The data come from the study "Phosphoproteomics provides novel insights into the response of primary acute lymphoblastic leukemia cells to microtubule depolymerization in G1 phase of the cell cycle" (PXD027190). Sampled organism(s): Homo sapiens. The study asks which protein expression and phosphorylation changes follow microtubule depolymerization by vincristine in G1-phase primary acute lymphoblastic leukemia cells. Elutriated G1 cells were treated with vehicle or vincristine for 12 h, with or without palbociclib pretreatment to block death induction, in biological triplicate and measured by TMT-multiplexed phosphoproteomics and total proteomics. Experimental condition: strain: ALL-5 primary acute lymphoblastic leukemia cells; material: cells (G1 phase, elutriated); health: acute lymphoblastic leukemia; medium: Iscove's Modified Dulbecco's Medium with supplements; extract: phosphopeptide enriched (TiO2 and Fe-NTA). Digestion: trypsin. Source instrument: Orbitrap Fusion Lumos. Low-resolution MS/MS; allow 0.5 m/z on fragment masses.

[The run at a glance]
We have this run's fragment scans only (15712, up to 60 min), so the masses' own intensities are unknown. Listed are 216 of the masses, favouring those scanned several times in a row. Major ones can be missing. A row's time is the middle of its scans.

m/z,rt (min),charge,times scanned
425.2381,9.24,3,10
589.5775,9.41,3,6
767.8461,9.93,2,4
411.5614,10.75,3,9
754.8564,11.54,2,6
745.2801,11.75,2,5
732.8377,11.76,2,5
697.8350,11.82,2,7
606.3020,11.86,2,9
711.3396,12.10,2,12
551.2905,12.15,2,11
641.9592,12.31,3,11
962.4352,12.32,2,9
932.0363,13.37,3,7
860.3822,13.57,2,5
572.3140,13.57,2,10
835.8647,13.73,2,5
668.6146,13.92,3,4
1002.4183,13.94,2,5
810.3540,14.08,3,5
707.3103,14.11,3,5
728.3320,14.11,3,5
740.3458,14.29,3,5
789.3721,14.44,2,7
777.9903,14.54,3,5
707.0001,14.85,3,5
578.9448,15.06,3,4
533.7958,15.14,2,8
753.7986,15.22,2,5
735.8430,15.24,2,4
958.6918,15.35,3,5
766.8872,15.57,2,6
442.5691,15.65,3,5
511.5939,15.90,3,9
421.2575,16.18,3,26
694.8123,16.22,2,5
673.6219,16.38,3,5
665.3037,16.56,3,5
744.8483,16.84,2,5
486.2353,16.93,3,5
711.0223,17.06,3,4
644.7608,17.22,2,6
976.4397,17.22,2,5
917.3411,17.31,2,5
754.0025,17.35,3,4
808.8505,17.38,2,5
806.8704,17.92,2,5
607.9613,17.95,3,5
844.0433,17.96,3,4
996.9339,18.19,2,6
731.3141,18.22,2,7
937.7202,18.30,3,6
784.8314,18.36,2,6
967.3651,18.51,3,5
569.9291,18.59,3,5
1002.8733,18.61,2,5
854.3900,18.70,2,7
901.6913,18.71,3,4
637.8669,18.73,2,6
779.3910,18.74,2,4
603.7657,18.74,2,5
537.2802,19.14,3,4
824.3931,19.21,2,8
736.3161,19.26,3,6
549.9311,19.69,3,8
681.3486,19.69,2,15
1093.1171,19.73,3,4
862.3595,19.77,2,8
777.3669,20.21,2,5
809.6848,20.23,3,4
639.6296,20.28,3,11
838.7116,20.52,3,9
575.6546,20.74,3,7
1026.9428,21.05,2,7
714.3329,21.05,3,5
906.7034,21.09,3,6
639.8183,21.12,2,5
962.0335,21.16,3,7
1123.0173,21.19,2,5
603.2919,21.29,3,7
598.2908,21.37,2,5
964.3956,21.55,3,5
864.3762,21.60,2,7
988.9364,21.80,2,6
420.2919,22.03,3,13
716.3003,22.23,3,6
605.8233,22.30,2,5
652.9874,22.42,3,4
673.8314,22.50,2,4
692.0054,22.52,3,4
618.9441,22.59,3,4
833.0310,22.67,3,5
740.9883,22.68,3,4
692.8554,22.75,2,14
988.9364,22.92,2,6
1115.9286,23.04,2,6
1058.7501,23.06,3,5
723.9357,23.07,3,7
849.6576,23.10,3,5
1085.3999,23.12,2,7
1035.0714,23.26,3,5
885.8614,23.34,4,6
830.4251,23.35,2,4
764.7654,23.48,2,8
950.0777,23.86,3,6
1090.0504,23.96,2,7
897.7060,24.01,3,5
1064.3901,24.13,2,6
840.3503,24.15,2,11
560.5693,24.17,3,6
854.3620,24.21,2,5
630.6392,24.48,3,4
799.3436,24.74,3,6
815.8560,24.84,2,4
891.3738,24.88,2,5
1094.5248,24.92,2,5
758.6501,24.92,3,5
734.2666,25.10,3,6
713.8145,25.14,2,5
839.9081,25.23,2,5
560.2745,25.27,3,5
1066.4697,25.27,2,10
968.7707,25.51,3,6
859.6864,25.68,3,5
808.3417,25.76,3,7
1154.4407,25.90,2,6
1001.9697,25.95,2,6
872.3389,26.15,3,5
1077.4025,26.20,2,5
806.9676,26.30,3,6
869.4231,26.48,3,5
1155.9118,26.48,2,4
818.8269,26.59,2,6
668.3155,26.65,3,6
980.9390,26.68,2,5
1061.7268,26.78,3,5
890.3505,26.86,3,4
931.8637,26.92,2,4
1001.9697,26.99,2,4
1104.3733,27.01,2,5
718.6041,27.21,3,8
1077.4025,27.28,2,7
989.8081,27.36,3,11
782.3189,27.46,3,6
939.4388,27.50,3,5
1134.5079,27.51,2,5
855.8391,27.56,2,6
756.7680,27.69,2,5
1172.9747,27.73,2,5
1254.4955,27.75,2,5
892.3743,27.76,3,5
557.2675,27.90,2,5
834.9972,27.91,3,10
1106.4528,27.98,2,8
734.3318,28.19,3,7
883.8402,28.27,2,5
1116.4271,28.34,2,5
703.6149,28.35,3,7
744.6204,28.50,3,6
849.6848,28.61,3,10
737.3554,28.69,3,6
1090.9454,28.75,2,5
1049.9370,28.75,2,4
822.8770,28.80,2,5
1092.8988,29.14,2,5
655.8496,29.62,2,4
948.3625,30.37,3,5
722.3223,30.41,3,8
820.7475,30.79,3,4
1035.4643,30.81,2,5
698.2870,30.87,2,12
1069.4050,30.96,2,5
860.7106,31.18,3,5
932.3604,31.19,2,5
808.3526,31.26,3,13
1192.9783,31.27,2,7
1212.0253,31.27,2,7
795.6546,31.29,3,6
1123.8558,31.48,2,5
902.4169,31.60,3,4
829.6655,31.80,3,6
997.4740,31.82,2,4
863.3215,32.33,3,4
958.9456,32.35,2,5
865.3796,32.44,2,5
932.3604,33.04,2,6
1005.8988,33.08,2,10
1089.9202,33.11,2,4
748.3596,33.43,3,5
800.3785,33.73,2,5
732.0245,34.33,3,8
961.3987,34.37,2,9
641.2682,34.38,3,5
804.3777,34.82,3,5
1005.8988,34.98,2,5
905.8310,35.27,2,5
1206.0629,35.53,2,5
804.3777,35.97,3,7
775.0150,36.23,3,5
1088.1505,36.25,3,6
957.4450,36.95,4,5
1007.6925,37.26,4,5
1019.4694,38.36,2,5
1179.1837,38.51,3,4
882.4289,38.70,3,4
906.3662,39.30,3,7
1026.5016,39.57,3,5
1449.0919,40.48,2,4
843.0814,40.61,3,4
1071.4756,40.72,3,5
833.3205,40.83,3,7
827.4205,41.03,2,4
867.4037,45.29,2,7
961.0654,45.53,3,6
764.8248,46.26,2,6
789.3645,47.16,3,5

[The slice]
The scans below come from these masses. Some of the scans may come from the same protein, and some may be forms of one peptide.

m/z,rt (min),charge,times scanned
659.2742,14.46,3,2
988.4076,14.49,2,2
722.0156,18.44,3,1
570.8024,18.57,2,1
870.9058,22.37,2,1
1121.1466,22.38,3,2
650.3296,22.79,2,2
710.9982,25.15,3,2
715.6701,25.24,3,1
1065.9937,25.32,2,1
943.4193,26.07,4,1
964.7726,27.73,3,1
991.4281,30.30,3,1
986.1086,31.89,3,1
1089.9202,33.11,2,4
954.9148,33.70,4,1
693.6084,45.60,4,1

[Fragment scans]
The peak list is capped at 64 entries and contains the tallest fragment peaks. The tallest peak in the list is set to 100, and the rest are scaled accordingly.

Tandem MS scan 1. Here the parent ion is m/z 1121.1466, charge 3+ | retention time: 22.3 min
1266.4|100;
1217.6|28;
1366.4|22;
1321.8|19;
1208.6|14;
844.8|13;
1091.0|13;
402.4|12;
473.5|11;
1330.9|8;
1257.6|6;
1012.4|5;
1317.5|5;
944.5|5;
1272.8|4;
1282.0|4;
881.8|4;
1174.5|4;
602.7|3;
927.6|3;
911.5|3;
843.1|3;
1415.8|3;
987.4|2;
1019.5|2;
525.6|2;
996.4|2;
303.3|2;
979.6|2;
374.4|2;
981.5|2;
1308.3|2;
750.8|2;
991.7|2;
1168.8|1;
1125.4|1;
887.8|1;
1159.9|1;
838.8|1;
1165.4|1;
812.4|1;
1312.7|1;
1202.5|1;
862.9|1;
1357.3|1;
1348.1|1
Identified fragments: no assignments
Leading candidate: no peptide assigned

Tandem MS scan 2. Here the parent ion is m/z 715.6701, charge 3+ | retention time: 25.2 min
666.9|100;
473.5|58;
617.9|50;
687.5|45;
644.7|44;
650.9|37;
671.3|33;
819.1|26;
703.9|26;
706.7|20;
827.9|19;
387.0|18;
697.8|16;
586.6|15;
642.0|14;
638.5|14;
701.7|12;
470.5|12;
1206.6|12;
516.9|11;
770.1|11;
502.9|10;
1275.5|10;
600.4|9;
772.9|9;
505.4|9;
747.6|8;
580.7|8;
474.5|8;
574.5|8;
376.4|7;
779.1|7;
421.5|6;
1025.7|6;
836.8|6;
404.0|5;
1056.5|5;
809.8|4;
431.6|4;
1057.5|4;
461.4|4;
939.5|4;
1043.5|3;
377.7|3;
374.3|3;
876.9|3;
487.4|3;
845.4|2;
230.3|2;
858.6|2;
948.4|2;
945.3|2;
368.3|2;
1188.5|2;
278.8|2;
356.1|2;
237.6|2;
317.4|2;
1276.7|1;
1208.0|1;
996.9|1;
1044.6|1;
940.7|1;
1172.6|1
Identified fragments: 473.5 y(2) | 687.5 b(9) 2+ | 650.9 y(9) 2+ | 827.9 b(12)-H2O 2+ or y(13)-H3PO4 2+ | 387.0 y(5) 2+ | 642.0 y(9)-H2O 2+ | 638.5 b(9)-H3PO4 2+ | 470.5 y(6) 2+ | 1206.6 b(8) | 502.9 y(7)-H3PO4 2+ | 1275.5 b(9)-H3PO4 | 747.6 b(5)-H3PO4 | 474.5 y(2) iso1 | 574.5 y(3) | 376.4 y(1) | 421.5 y(6)-H3PO4 2+ | 1025.7 b(7)-H2O | 939.5 y(6) | 1043.5 b(7) | 845.4 b(5) | 1276.7 b(9)-H3PO4 iso1 | 1044.6 b(7) iso1
Leading candidate: [TMT6plex]-YS[Phospho]PTSPTYS[Phospho]PTTPK[TMT6plex], 70%; or [TMT6plex]-YSPTS[Phospho]PTYS[Phospho]PTTPK[TMT6plex], 25%
Positional isomers that this scan does not fully resolve.

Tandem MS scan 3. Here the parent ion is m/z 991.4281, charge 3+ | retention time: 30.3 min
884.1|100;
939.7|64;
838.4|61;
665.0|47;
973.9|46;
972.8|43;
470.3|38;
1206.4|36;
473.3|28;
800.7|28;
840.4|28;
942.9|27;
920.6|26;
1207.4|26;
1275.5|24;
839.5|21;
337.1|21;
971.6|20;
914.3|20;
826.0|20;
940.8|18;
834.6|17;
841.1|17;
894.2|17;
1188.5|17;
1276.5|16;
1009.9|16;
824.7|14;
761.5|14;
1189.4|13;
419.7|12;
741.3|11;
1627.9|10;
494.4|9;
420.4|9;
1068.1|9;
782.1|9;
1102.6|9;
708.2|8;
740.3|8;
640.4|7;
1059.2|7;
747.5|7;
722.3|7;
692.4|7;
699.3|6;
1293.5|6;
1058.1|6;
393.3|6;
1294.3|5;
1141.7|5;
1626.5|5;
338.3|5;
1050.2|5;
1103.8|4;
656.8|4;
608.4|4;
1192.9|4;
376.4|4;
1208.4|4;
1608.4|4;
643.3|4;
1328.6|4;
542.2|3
Identified fragments: 884.1 y(13) 2+ | 939.7 y(6) | 838.4 y(5) | 665.0 y(9) 2+ | 470.3 y(6) 2+ | 1206.4 b(8) | 473.3 y(2) | 840.4 y(12) 2+ | 1207.4 b(8) iso1 | 1275.5 b(9)-H2O | 839.5 y(5) iso1 | 940.8 y(6) iso1 | 1188.5 b(8)-H2O | 1276.5 b(9)-H2O iso1 | 761.5 b(5)-H3PO4 | 1189.4 b(8)-H2O iso1 | 419.7 y(5) 2+ | 741.3 y(4) | 494.4 b(2) | 1068.1 b(16) 2+ | 1102.6 y(7) | 708.2 y(10) 2+ | 740.3 y(5)-H3PO4 | 640.4 y(3) | 1059.2 b(16)-H2O 2+ | 692.4 b(4) | 699.3 y(10)-H2O 2+ | 1293.5 b(9) | 393.3 b(1) | 1294.3 b(9) iso1 | 376.4 y(1) | 643.3 y(4)-H3PO4 | 1328.6 y(9) | 542.2 y(3)-H3PO4
Leading candidate: [TMT6plex]-YTPTS[Phospho]PSYSPS[Phospho]SPEYTPTS[Phospho]PK[TMT6plex], 70%; or [TMT6plex]-YTPTSPS[Phospho]YSPSS[Phospho]PEYTPTS[Phospho]PK[TMT6plex], 15%
Positional isomers that this scan does not fully resolve.

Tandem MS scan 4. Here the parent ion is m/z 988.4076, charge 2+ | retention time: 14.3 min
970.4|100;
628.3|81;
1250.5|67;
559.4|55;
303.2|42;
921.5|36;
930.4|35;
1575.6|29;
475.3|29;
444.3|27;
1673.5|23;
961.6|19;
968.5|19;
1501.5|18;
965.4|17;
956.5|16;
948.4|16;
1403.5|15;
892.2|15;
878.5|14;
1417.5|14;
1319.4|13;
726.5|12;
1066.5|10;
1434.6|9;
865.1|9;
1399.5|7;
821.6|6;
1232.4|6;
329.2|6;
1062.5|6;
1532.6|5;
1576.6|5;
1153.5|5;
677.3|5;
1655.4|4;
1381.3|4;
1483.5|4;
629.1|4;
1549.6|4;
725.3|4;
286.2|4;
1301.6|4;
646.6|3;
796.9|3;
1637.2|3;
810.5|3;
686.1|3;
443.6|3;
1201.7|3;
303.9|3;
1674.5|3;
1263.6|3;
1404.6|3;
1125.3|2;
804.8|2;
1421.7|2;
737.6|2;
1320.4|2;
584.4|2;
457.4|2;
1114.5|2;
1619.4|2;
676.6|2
Identified fragments: 628.3 b(4)-H3PO4 | 1250.5 y(13) | 559.4 b(3) | 303.2 y(2) | 1575.6 b(15)-H3PO4 | 475.3 y(4) | 444.3 b(2) | 1501.5 b(13) | 965.4 y(10) | 948.4 y(10)-NH3 | 1403.5 b(13)-H3PO4 | 878.5 y(9) | 1417.5 y(14) | 1319.4 y(14)-H3PO4 | 726.5 b(4) | 1066.5 y(11) | 1434.6 y(15)-H3PO4 | 1399.5 y(14)-H2O | 329.2 b(1) | 1532.6 y(15) | 1576.6 b(15)-H3PO4 iso1 | 1153.5 y(12) | 677.3 y(6) | 1483.5 b(13)-H2O | 629.1 b(4)-H3PO4 iso1 | 1549.6 y(16)-H3PO4 | 725.3 b(5)-H3PO4 | 286.2 y(2)-NH3 | 1201.7 b(11)-H3PO4 | 1404.6 b(13)-H3PO4 iso1 | 1320.4 y(14)-H3PO4 iso1 | 457.4 y(4)-H2O | 1114.5 b(10)-H3PO4
Leading candidate: [TMT6plex]-VDDS[Phospho]PSTSGGSSDGDQR, 98%

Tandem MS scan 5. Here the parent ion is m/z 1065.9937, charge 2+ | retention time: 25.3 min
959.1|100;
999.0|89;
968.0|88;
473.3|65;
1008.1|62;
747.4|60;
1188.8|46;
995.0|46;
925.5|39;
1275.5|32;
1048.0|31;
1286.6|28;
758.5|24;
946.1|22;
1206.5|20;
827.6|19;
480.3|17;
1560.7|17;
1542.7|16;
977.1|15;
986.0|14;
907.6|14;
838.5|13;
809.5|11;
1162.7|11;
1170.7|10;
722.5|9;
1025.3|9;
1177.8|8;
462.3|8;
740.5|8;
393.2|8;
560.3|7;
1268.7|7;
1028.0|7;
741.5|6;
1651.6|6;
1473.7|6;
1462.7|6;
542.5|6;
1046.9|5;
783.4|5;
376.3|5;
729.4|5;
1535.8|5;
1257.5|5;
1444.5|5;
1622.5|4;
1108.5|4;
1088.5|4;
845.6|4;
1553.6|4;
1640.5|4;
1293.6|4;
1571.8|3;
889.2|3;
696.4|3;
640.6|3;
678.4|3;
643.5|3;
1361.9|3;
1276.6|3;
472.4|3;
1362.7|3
Identified fragments: 473.3 y(2) | 747.4 b(5)-H3PO4 | 1188.8 y(9)-H3PO4 | 925.5 y(6) | 1275.5 b(9)-H2O | 1286.6 y(9) | 1206.5 b(8) | 480.3 b(2) | 1560.7 b(12)-H3PO4 | 838.5 y(5) | 1025.3 b(7)-H2O | 462.3 b(2)-H2O | 740.5 y(5)-H3PO4 | 393.2 b(1) | 560.3 b(3)-NH3 | 1268.7 y(9)-H2O | 1651.6 y(12) | 1473.7 b(11)-H2O | 542.5 y(3)-H3PO4 | 376.3 y(1) | 1108.5 b(8)-H3PO4 | 1088.5 y(7) | 1553.6 y(12)-H3PO4 | 1293.6 b(9) | 678.4 b(4) | 643.5 y(4)-H3PO4
Leading candidate: [TMT6plex]-YSPTS[Phospho]PTYSPTS[Phospho]PK[TMT6plex], 45%; or [TMT6plex]-YSPTS[Phospho]PTYSPT[Phospho]SPK[TMT6plex], 40%; or [TMT6plex]-YSPTS[Phospho]PTYS[Phospho]PTSPK[TMT6plex], 10%
Positional isomers that this scan does not fully resolve.

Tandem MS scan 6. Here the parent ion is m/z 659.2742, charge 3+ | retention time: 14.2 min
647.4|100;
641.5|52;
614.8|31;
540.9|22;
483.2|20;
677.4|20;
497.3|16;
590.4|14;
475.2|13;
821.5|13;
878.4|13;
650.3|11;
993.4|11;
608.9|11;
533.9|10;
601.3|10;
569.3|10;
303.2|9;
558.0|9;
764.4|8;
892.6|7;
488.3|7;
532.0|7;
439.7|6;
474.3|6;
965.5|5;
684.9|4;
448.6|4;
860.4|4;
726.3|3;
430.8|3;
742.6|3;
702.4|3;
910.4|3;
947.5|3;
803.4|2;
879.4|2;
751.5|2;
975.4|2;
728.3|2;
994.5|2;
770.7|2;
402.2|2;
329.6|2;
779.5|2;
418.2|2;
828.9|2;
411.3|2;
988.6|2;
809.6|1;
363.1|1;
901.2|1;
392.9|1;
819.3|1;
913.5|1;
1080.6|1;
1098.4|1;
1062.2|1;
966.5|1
The same neutral mass as scan 4, in a different charge state and at about the same time. Shared peaks include scan 4's b(4), y(2), y(4), y(6), y(9) and y(10).
Identified fragments: 641.5 b(11)-H2O 2+ | 540.9 b(8)-H2O 2+ | 483.2 y(10) 2+ | 677.4 y(6) | 590.4 y(5) | 475.2 y(4) | 821.5 y(8) | 878.4 y(9) | 650.3 b(11) 2+ | 993.4 b(7)-H2O | 533.9 y(11) 2+ | 601.3 b(11)-H3PO4 2+ | 303.2 y(2) | 558.0 b(10)-H3PO4 2+ | 764.4 y(7) | 439.7 y(9) 2+ | 474.3 y(10)-H2O 2+ | 965.5 y(10) | 684.9 b(12)-H2O 2+ | 860.4 y(9)-H2O | 726.3 b(4) | 430.8 y(9)-H2O 2+ | 702.4 b(13)-H3PO4 2+ | 910.4 b(6) | 947.5 y(10)-H2O | 803.4 y(8)-H2O | 879.4 y(9) iso1 | 751.5 b(13) 2+ | 994.5 b(7)-H2O iso1 | 913.5 b(7)-H3PO4 | 966.5 y(10) iso1
Leading candidate: [TMT6plex]-VDDS[Phospho]PSTSGGSSDGDQR, 98%

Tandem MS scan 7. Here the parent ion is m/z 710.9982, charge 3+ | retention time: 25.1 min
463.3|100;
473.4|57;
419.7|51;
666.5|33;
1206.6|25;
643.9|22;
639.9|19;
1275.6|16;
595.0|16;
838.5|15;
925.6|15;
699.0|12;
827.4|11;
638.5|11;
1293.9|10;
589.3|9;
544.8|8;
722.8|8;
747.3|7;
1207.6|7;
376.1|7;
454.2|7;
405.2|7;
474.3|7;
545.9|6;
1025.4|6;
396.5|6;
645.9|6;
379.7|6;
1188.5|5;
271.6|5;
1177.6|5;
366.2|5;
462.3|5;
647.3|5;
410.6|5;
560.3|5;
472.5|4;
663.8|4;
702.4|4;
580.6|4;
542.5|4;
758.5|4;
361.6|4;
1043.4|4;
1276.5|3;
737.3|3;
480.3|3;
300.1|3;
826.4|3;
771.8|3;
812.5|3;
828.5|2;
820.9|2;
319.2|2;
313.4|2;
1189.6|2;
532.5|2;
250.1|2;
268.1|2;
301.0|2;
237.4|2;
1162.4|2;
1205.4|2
Identified fragments: 463.3 y(6) 2+ | 473.4 y(2) | 419.7 y(5) 2+ | 1206.6 b(8) | 643.9 y(9) 2+ | 1275.6 b(9)-H2O or y(10)-H3PO4 | 595.0 y(9)-H3PO4 2+ or b(8)-H2O 2+ | 838.5 y(5) | 925.6 y(6) | 827.4 b(5)-H2O or y(6)-H3PO4 | 638.5 b(9)-H2O 2+ or y(10)-H3PO4 2+ | 544.8 y(7) 2+ | 747.3 b(5)-H3PO4 | 1207.6 b(8) iso1 | 474.3 y(2) iso1 | 462.3 b(2)-H3PO4 | 560.3 b(2) | 542.5 y(3)-H3PO4 | 758.5 b(4) | 1043.4 b(7)
Leading candidate: [TMT6plex]-YS[Phospho]PTSPTYSPTS[Phospho]PK[TMT6plex], 55%; or [TMT6plex]-YSPTS[Phospho]PTYSPTS[Phospho]PK[TMT6plex], 10%; or [TMT6plex]-Y[Phospho]SPTSPTYSPTS[Phospho]PK[TMT6plex], 10%; or [TMT6plex]-YSPTS[Phospho]PTYSPT[Phospho]SPK[TMT6plex], 5%
Positional isomers that this scan does not fully resolve.

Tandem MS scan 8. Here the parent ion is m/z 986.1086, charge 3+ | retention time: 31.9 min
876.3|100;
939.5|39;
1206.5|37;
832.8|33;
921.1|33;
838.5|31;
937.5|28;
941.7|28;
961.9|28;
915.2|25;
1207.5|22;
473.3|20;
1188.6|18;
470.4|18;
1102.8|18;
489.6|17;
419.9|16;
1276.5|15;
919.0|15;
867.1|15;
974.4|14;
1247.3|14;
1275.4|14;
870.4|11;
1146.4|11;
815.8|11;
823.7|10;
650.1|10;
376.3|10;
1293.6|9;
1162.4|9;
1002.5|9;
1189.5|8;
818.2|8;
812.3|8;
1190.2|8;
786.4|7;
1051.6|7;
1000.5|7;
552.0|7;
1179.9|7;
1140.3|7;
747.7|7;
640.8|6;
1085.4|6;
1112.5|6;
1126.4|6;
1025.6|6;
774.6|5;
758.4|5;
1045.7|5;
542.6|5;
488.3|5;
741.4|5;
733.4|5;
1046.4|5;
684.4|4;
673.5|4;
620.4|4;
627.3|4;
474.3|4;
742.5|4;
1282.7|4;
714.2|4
Identified fragments: 876.3 y(13) 2+ | 939.5 y(6) | 1206.5 b(8) | 832.8 y(12) 2+ | 838.5 y(5) | 1207.5 b(8) iso1 | 473.3 y(2) | 1188.6 b(8)-H2O | 470.4 y(6) 2+ | 419.9 y(5) 2+ | 919.0 b(14)-H2O 2+ | 650.1 y(9) 2+ | 376.3 y(1) | 1293.6 b(9) | 1189.5 b(8)-H2O iso1 | 1190.2 y(19)-H3PO4 2+ | 1000.5 b(15)-H2O 2+ | 741.4 y(4) | 733.4 y(10) 2+ | 684.4 y(10)-H3PO4 2+ | 474.3 y(2) iso1
Leading candidate: [TMT6plex]-YSPTS[Phospho]PTYSPTS[Phospho]PVYTPTS[Phospho]PK[TMT6plex], 75%; or [TMT6plex]-Y[Phospho]SPTSPTYSPT[Phospho]SPVYTPTS[Phospho]PK[TMT6plex], 5%
Positional isomers that this scan does not fully resolve.

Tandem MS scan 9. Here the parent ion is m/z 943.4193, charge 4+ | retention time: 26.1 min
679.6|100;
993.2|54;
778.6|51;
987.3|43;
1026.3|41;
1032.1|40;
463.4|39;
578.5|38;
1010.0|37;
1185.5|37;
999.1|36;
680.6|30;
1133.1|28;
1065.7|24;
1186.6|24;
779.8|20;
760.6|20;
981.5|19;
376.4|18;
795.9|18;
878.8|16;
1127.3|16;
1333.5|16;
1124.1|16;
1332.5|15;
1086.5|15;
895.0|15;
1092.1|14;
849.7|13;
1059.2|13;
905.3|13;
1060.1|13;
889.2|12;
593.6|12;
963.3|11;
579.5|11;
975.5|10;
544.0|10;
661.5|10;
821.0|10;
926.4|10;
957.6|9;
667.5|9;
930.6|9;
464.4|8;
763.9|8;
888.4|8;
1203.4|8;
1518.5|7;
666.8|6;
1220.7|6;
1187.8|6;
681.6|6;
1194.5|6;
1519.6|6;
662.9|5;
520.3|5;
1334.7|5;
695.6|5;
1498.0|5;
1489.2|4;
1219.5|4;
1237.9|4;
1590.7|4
Identified fragments: 679.6 y(4) | 778.6 y(5) | 463.4 y(2) | 578.5 y(3) | 1185.5 b(8) | 680.6 y(4) iso1 | 1065.7 y(8) | 1186.6 b(8) iso1 | 779.8 y(5) iso1 | 760.6 y(5)-H2O | 376.4 y(1) | 1127.3 y(20) 2+ | 1333.5 b(9) iso1 | 1332.5 b(9) | 1086.5 b(7) | 849.7 y(6) | 593.6 b(8) 2+ | 579.5 y(3) iso1 | 544.0 b(7) 2+ | 661.5 y(4)-H2O | 957.6 b(6) | 464.4 y(2) iso1 | 1518.5 b(11) | 1519.6 b(11) iso1 | 695.6 b(10) 2+ | 1498.0 b(27)-H3PO4 2+
Leading candidate: [TMT6plex]-TTS[Phospho]EDNEVFGEADANQNNGTSSQDTAVTDSK[TMT6plex], 55%; or [TMT6plex]-TT[Phospho]SEDNEVFGEADANQNNGTSSQDTAVTDSK[TMT6plex], 15%; or [TMT6plex]-T[Phospho]TSEDNEVFGEADANQNNGTSSQDTAVTDSK[TMT6plex], 15%
Positional isomers that this scan does not fully resolve.

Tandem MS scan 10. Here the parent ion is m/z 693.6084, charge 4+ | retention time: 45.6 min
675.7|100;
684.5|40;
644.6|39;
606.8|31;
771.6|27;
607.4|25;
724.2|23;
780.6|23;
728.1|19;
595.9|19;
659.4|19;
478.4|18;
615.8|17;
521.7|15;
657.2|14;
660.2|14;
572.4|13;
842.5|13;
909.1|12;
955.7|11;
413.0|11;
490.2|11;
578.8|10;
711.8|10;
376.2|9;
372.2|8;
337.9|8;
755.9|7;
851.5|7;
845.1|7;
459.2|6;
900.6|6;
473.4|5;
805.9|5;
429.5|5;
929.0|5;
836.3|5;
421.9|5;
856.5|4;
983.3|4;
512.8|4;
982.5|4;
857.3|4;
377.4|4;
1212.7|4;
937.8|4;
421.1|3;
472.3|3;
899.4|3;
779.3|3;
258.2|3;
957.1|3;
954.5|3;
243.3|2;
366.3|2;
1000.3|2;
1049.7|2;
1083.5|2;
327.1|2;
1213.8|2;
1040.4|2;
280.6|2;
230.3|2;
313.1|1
Identified fragments: 684.5 b(4) | 606.8 b(9) 2+ or b(15) 3+ | 771.6 b(5) or b(12) 2+ | 724.2 y(11) 2+ | 780.6 y(12) 2+ | 728.1 b(11) 2+ | 659.4 y(10) 2+ | 478.4 y(6) 2+ or b(7) 2+ | 615.8 y(9) 2+ | 521.7 y(7) 2+ | 572.4 y(8) 2+ | 842.5 b(6) | 909.1 y(14) 2+ or b(15) 2+ | 955.7 b(7) | 490.2 y(2) | 376.2 y(1) | 337.9 y(4) 2+ | 845.1 y(13) 2+ | 429.5 y(6)-H3PO4 2+ | 937.8 b(7)-H2O | 1083.5 b(8)
Leading candidate: [TMT6plex]-ELLVSALQELESSTSNS[Phospho]PSNK[TMT6plex], 45%; or [TMT6plex]-ELLVSALQELESS[Phospho]TSNSPSNK[TMT6plex], 25%; or [TMT6plex]-ELLVSALQELESSTS[Phospho]NSPSNK[TMT6plex], 15%; or [TMT6plex]-ELLVSALQELES[Phospho]STSNSPSNK[TMT6plex], 10%
Positional isomers that this scan does not fully resolve.

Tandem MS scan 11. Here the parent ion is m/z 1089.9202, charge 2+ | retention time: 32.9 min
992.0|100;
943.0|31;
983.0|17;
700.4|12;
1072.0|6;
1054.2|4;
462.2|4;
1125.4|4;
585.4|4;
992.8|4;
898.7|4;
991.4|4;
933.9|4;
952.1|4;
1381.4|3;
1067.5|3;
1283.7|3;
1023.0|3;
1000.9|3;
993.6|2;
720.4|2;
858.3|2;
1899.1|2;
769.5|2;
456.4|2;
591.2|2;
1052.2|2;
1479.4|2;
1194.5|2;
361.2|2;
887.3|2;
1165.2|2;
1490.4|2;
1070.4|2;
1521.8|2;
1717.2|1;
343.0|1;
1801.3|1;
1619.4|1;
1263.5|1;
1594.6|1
Identified fragments: 1381.4 y(11)-NH3
Leading candidate: [TMT6plex]-GGGGRS[Phospho]DPSC[Carbamidomethyl]AS[Phospho]EHEMR, 40%; or [TMT6plex]-GGGGRS[Phospho]DPS[Phospho]C[Carbamidomethyl]ASEHEMR, 10%
Positional isomers that this scan does not fully resolve.

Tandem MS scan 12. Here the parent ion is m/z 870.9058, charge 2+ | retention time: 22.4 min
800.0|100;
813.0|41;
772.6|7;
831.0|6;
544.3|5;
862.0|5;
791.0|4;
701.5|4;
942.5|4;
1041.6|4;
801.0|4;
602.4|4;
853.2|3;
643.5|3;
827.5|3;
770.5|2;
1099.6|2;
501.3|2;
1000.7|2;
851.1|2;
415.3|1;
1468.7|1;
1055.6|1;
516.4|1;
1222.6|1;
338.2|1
Identified fragments: 772.6 b(5) | 544.3 b(3) | 862.0 parent-H2O 2+ | 701.5 y(5) | 942.5 b(7)-H3PO4 | 1041.6 b(8)-H3PO4 | 602.4 y(4) | 643.5 b(4) | 770.5 y(6)-H3PO4 | 1099.6 y(9)-H3PO4 | 501.3 y(3) | 1000.7 y(8)-H3PO4 | 415.3 b(2) | 1468.7 b(11)-H3PO4 | 516.4 a(3) | 1222.6 b(9)-H2O | 338.2 y(2)
Leading candidate: [TMT6plex]-GQEVETS[Phospho]VTYYR, 90%; or [TMT6plex]-GQEVET[Phospho]SVTYYR, 5%
Positional isomers that this scan does not fully resolve.

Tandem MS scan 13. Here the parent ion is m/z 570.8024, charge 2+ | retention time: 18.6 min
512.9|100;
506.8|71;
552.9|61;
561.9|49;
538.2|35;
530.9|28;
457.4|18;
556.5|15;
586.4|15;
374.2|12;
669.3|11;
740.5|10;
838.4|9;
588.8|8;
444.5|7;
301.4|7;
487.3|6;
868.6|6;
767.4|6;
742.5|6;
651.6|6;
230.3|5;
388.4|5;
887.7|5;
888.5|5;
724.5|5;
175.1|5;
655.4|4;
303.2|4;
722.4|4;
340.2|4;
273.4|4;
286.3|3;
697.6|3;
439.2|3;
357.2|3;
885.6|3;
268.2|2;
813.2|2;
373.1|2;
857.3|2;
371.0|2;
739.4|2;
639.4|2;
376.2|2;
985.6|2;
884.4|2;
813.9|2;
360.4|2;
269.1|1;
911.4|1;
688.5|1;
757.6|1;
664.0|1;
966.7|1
Identified fragments: 561.9 parent-H2O 2+ | 457.4 b(3)-H3PO4 | 586.4 y(5) | 374.2 y(3) | 669.3 b(5)-H3PO4 | 740.5 b(6)-H3PO4 | 838.4 b(6) | 487.3 y(4) | 868.6 b(7)-H3PO4 | 767.4 b(5) | 742.5 y(7)-H3PO4 | 388.4 b(2) | 175.1 y(1) | 655.4 y(6)-H3PO4 | 303.2 y(2) | 273.4 a(1) | 357.2 y(3)-NH3
Leading candidate: [TMT6plex]-ASS[Phospho]VLAQR, 98%

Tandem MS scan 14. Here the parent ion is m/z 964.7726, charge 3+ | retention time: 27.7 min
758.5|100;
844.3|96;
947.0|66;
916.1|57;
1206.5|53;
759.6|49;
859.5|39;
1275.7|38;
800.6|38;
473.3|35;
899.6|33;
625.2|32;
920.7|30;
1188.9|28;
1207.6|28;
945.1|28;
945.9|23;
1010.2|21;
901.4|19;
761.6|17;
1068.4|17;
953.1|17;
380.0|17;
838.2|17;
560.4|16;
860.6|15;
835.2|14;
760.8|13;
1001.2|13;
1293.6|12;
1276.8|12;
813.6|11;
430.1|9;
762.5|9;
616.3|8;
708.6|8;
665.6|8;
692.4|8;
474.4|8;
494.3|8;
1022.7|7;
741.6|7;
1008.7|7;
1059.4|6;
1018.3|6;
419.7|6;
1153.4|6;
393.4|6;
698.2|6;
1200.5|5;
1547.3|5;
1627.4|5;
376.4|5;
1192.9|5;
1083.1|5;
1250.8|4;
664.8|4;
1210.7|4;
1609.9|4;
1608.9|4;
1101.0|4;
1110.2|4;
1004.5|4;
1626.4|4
Identified fragments: 758.5 y(5) | 844.3 y(13) 2+ | 1206.5 b(8) | 759.6 y(5) iso1 | 859.5 y(6) | 1275.7 b(9)-H2O | 800.6 y(12) 2+ | 473.3 y(2) | 625.2 y(9) 2+ | 1207.6 b(8) iso1 | 1068.4 b(16) 2+ | 380.0 y(5) 2+ | 560.4 y(3) | 860.6 y(6) iso1 | 1293.6 b(9) | 1276.8 b(9)-H2O iso1 | 708.6 y(10) 2+ | 692.4 b(4) | 474.4 y(2) iso1 | 494.3 b(2) | 1022.7 y(7) | 393.4 b(1) | 376.4 y(1) | 1250.8 y(20) 2+ | 1101.0 y(17) 2+
Leading candidate: [TMT6plex]-YTPTS[Phospho]PSYSPSS[Phospho]PEYTPTSPK[TMT6plex], 55%; or [TMT6plex]-YTPTSPS[Phospho]YSPSS[Phospho]PEYTPTSPK[TMT6plex], 10%; or [TMT6plex]-YTPTSPSYS[Phospho]PSS[Phospho]PEYTPTSPK[TMT6plex], 10%; or [TMT6plex]-YTPTSPSY[Phospho]SPSS[Phospho]PEYTPTSPK[TMT6plex], 5%
Positional isomers that this scan does not fully resolve.

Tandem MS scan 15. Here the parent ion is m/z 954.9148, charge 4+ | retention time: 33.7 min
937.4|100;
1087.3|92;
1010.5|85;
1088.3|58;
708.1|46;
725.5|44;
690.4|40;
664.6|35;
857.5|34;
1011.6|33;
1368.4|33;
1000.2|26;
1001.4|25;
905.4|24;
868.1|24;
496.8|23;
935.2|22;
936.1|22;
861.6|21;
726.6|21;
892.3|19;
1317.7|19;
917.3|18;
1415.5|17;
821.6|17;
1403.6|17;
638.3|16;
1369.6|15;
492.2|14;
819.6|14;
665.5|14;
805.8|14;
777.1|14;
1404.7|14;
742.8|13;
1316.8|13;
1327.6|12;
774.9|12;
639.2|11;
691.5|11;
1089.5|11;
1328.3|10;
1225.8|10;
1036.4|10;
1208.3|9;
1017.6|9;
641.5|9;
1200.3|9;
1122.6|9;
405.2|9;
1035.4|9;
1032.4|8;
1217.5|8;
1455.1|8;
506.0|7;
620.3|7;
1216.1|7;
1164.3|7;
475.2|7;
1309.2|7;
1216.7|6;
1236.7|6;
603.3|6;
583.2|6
Identified fragments: 1087.3 y(9) | 1010.5 b(8) | 1088.3 y(9) iso1 | 725.5 b(5) | 1011.6 b(8) iso1 | 1368.4 y(12) | 1000.2 y(8) | 905.4 b(7)-H2O | 726.6 b(5) iso1 | 638.3 b(4) | 1327.6 b(11) | 1200.3 y(10) | 620.3 b(4)-H2O | 1216.1 b(22)-H2O 2+ | 475.2 b(3) | 1309.2 b(24) 2+ | 1236.7 y(23)-H2O 2+
Leading candidate: [TMT6plex]-GSTYSPTSPGYSPTSPTYSLTSPAISPDDS[Phospho]DEEN, 55%; or [TMT6plex]-GSTYSPTSPGYSPTSPTYSLTSPAIS[Phospho]PDDSDEEN, 35%
Positional isomers that this scan does not fully resolve.

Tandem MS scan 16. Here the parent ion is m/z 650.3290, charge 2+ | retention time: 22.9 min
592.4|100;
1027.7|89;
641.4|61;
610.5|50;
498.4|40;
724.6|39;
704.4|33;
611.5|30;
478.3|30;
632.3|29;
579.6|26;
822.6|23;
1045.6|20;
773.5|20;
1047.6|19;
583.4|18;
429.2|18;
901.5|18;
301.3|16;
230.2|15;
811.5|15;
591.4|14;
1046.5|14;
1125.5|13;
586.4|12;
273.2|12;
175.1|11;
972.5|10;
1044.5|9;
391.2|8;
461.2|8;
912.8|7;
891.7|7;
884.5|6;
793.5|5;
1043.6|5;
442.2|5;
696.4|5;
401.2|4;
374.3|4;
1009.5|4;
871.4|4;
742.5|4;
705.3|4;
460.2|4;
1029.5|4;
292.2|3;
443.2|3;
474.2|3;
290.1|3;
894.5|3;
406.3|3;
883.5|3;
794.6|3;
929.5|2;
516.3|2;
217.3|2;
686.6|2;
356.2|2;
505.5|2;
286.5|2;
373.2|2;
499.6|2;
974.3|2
Identified fragments: 1027.7 b(8)-H3PO4 | 641.4 parent-H2O 2+ | 498.4 b(3)-H3PO4 | 724.6 b(5)-H3PO4 | 704.4 y(6) | 478.3 y(4) | 822.6 b(5) | 773.5 y(7)-H3PO4 | 429.2 b(2) | 901.5 y(8)-H3PO4 | 301.3 b(1) | 811.5 b(6)-H3PO4 | 591.4 y(5) | 1125.5 b(8) | 273.2 a(1) or y(2)-NH3 | 175.1 y(1) | 391.2 y(3) | 461.2 y(4)-NH3 | 912.8 b(7)-H3PO4 | 891.7 b(6)-H2O | 401.2 a(2) | 374.3 y(3)-NH3 | 871.4 y(7) | 705.3 y(6) iso1 | 460.2 y(4)-H2O | 290.1 y(2) | 373.2 y(3)-H2O
Leading candidate: [TMT6plex]-AQS[Phospho]LLSTDR, 99%

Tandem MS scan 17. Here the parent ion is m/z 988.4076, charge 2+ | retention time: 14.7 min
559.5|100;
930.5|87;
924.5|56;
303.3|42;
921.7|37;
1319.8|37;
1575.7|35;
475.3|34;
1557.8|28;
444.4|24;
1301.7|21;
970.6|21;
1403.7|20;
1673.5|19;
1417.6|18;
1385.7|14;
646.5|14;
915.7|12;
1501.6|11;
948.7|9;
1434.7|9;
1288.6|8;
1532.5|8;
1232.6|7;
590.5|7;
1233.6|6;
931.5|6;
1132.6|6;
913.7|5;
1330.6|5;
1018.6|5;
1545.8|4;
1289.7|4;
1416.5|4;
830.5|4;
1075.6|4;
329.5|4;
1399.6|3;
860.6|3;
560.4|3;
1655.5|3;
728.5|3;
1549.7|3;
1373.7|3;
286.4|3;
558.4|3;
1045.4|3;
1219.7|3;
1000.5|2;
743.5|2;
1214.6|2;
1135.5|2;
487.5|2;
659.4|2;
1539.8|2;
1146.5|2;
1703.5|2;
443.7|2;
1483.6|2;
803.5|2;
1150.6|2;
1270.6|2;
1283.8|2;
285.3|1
Same precursor as scan 4 and at about the same time. A modification may sit on another residue here, which would move the fragments between the two sites. Shared peaks include that scan's b(1), b(2), b(3), b(13), y(2), y(4), y(14) and y(15).
Identified fragments: 559.5 b(3) | 303.3 y(2) | 1319.8 y(14)-H3PO4 | 1575.7 b(15)-H3PO4 | 475.3 y(4) | 444.4 b(2) | 1403.7 b(13)-H3PO4 | 1673.5 b(15) | 1417.6 y(14) | 646.5 b(4) | 1501.6 b(13) | 1434.7 y(15)-H3PO4 | 1288.6 b(12)-H3PO4 | 1532.5 y(15) | 1232.6 y(13)-H3PO4 | 590.5 y(5) | 1132.6 b(10) | 913.7 b(7)-H2O | 1330.6 y(13) | 1018.6 b(8) | 1289.7 b(12)-H3PO4 iso1 | 830.5 b(6) | 1075.6 b(9) | 329.5 b(1) | 1399.6 y(14)-H2O | 860.6 y(9)-H3PO4 | 560.4 b(3) iso1 | 1549.7 y(16)-H3PO4 | 286.4 y(2)-NH3 | 1045.4 y(10) | 1219.7 b(11) | 1000.5 b(8)-H2O | 743.5 b(5) | 1135.5 y(12)-H3PO4 | 659.4 y(6)-H3PO4 | 1483.6 b(13)-H2O | 803.5 y(8)-H3PO4 | 285.3 y(2)-H2O
Leading candidate: [TMT6plex]-VDDSPSTSGGSS[Phospho]DGDQR, 90%; or [TMT6plex]-VDDSPSTSGGS[Phospho]SDGDQR, 5%
Positional isomers that this scan does not fully resolve.

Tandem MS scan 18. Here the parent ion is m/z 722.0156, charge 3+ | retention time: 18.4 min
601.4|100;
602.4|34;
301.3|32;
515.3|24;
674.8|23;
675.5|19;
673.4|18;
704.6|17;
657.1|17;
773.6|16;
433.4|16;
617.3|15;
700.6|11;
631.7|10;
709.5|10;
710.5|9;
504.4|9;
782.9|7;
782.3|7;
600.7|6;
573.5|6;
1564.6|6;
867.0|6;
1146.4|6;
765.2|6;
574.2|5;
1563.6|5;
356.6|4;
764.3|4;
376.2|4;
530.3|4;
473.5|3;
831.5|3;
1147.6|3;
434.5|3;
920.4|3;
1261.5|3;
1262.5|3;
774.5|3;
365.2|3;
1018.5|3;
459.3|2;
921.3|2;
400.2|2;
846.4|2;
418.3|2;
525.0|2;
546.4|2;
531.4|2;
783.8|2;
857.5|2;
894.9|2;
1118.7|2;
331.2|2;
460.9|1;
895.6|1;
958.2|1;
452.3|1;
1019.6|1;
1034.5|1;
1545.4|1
Identified fragments: 601.4 y(4) | 602.4 y(4) iso1 | 301.3 y(4) 2+ | 674.8 b(10) 2+ | 704.6 b(5) | 773.6 b(12)-H2O 2+ or b(6)-H3PO4 | 433.4 y(2) | 617.3 b(4) | 631.7 b(9) 2+ | 709.5 b(11)-H2O 2+ | 504.4 y(3) | 1564.6 b(12) iso1 | 1563.6 b(12) | 376.2 y(1) | 530.3 b(3) | 434.5 y(2) iso1 | 920.4 b(7)-H3PO4 | 1261.5 b(9) | 1262.5 b(9) iso1 | 365.2 y(5) 2+ | 459.3 b(2) | 331.2 b(1)
Leading candidate: [TMT6plex]-TQASSS[Phospho]FQDSSQPAGK[TMT6plex], 65%; or [TMT6plex]-TQASS[Phospho]SFQDSSQPAGK[TMT6plex], 30%; or [TMT6plex]-TQAS[Phospho]SSFQDSSQPAGK[TMT6plex], 5%
Positional isomers that this scan does not fully resolve.

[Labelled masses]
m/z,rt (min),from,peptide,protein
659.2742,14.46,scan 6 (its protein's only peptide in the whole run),[TMT6plex]-VDDS[Phospho]PSTSGGSSDGDQR,UBE2E2 (rests on one peptide)
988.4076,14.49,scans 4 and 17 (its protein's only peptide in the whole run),[TMT6plex]-VDDS[Phospho]PSTSGGSSDGDQR,UBE2E2 (rests on one peptide)
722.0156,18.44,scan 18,[TMT6plex]-TQASSS[Phospho]FQDSSQPAGK[TMT6plex] (site uncertain),NOP2
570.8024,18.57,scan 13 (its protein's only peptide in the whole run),[TMT6plex]-ASS[Phospho]VLAQR,EI24 (rests on one peptide)
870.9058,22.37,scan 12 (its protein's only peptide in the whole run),[TMT6plex]-GQEVETS[Phospho]VTYYR (site uncertain),CYB5B (rests on one peptide)
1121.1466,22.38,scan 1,no label,-
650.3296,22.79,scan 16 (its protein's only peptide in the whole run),[TMT6plex]-AQS[Phospho]LLSTDR,PSMD11 (rests on one peptide)
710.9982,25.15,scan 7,[TMT6plex]-YS[Phospho]PTSPTYSPTS[Phospho]PK[TMT6plex] (site uncertain),POLR2A
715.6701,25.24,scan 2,[TMT6plex]-YS[Phospho]PTSPTYS[Phospho]PTTPK[TMT6plex] (site uncertain),POLR2A
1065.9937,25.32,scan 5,[TMT6plex]-YSPTS[Phospho]PTYSPTS[Phospho]PK[TMT6plex] (site uncertain),POLR2A
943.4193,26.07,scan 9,[TMT6plex]-TTS[Phospho]EDNEVFGEADANQNNGTSSQDTAVTDSK[TMT6plex] (site uncertain),MBP
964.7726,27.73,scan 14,[TMT6plex]-YTPTS[Phospho]PSYSPSS[Phospho]PEYTPTSPK[TMT6plex] (site uncertain),POLR2A
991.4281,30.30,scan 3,[TMT6plex]-YTPTS[Phospho]PSYSPS[Phospho]SPEYTPTS[Phospho]PK[TMT6plex] (site uncertain),POLR2A
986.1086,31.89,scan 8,[TMT6plex]-YSPTS[Phospho]PTYSPTS[Phospho]PVYTPTS[Phospho]PK[TMT6plex] (site uncertain),POLR2A
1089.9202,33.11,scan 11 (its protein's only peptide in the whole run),[TMT6plex]-GGGGRS[Phospho]DPSC[Carbamidomethyl]AS[Phospho]EHEMR (only a guess),"C3orf80, if the peptide is right (rests on one peptide)"
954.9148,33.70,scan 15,[TMT6plex]-GSTYSPTSPGYSPTSPTYSLTSPAISPDDS[Phospho]DEEN (site uncertain),POLR2A
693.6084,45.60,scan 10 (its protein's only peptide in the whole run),[TMT6plex]-ELLVSALQELESSTSNS[Phospho]PSNK[TMT6plex] (site uncertain),COG1 (rests on one peptide)

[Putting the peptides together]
- Scans 2, 3, 5, 7, 8, 14 and 15: 5 peptides of DNA-directed RNA polymerase II subunit RPB1 (POLR2A, P24928). These scans cover residues 1839-1859, 1874-1922 and 1937-1970 of its 1970 residues.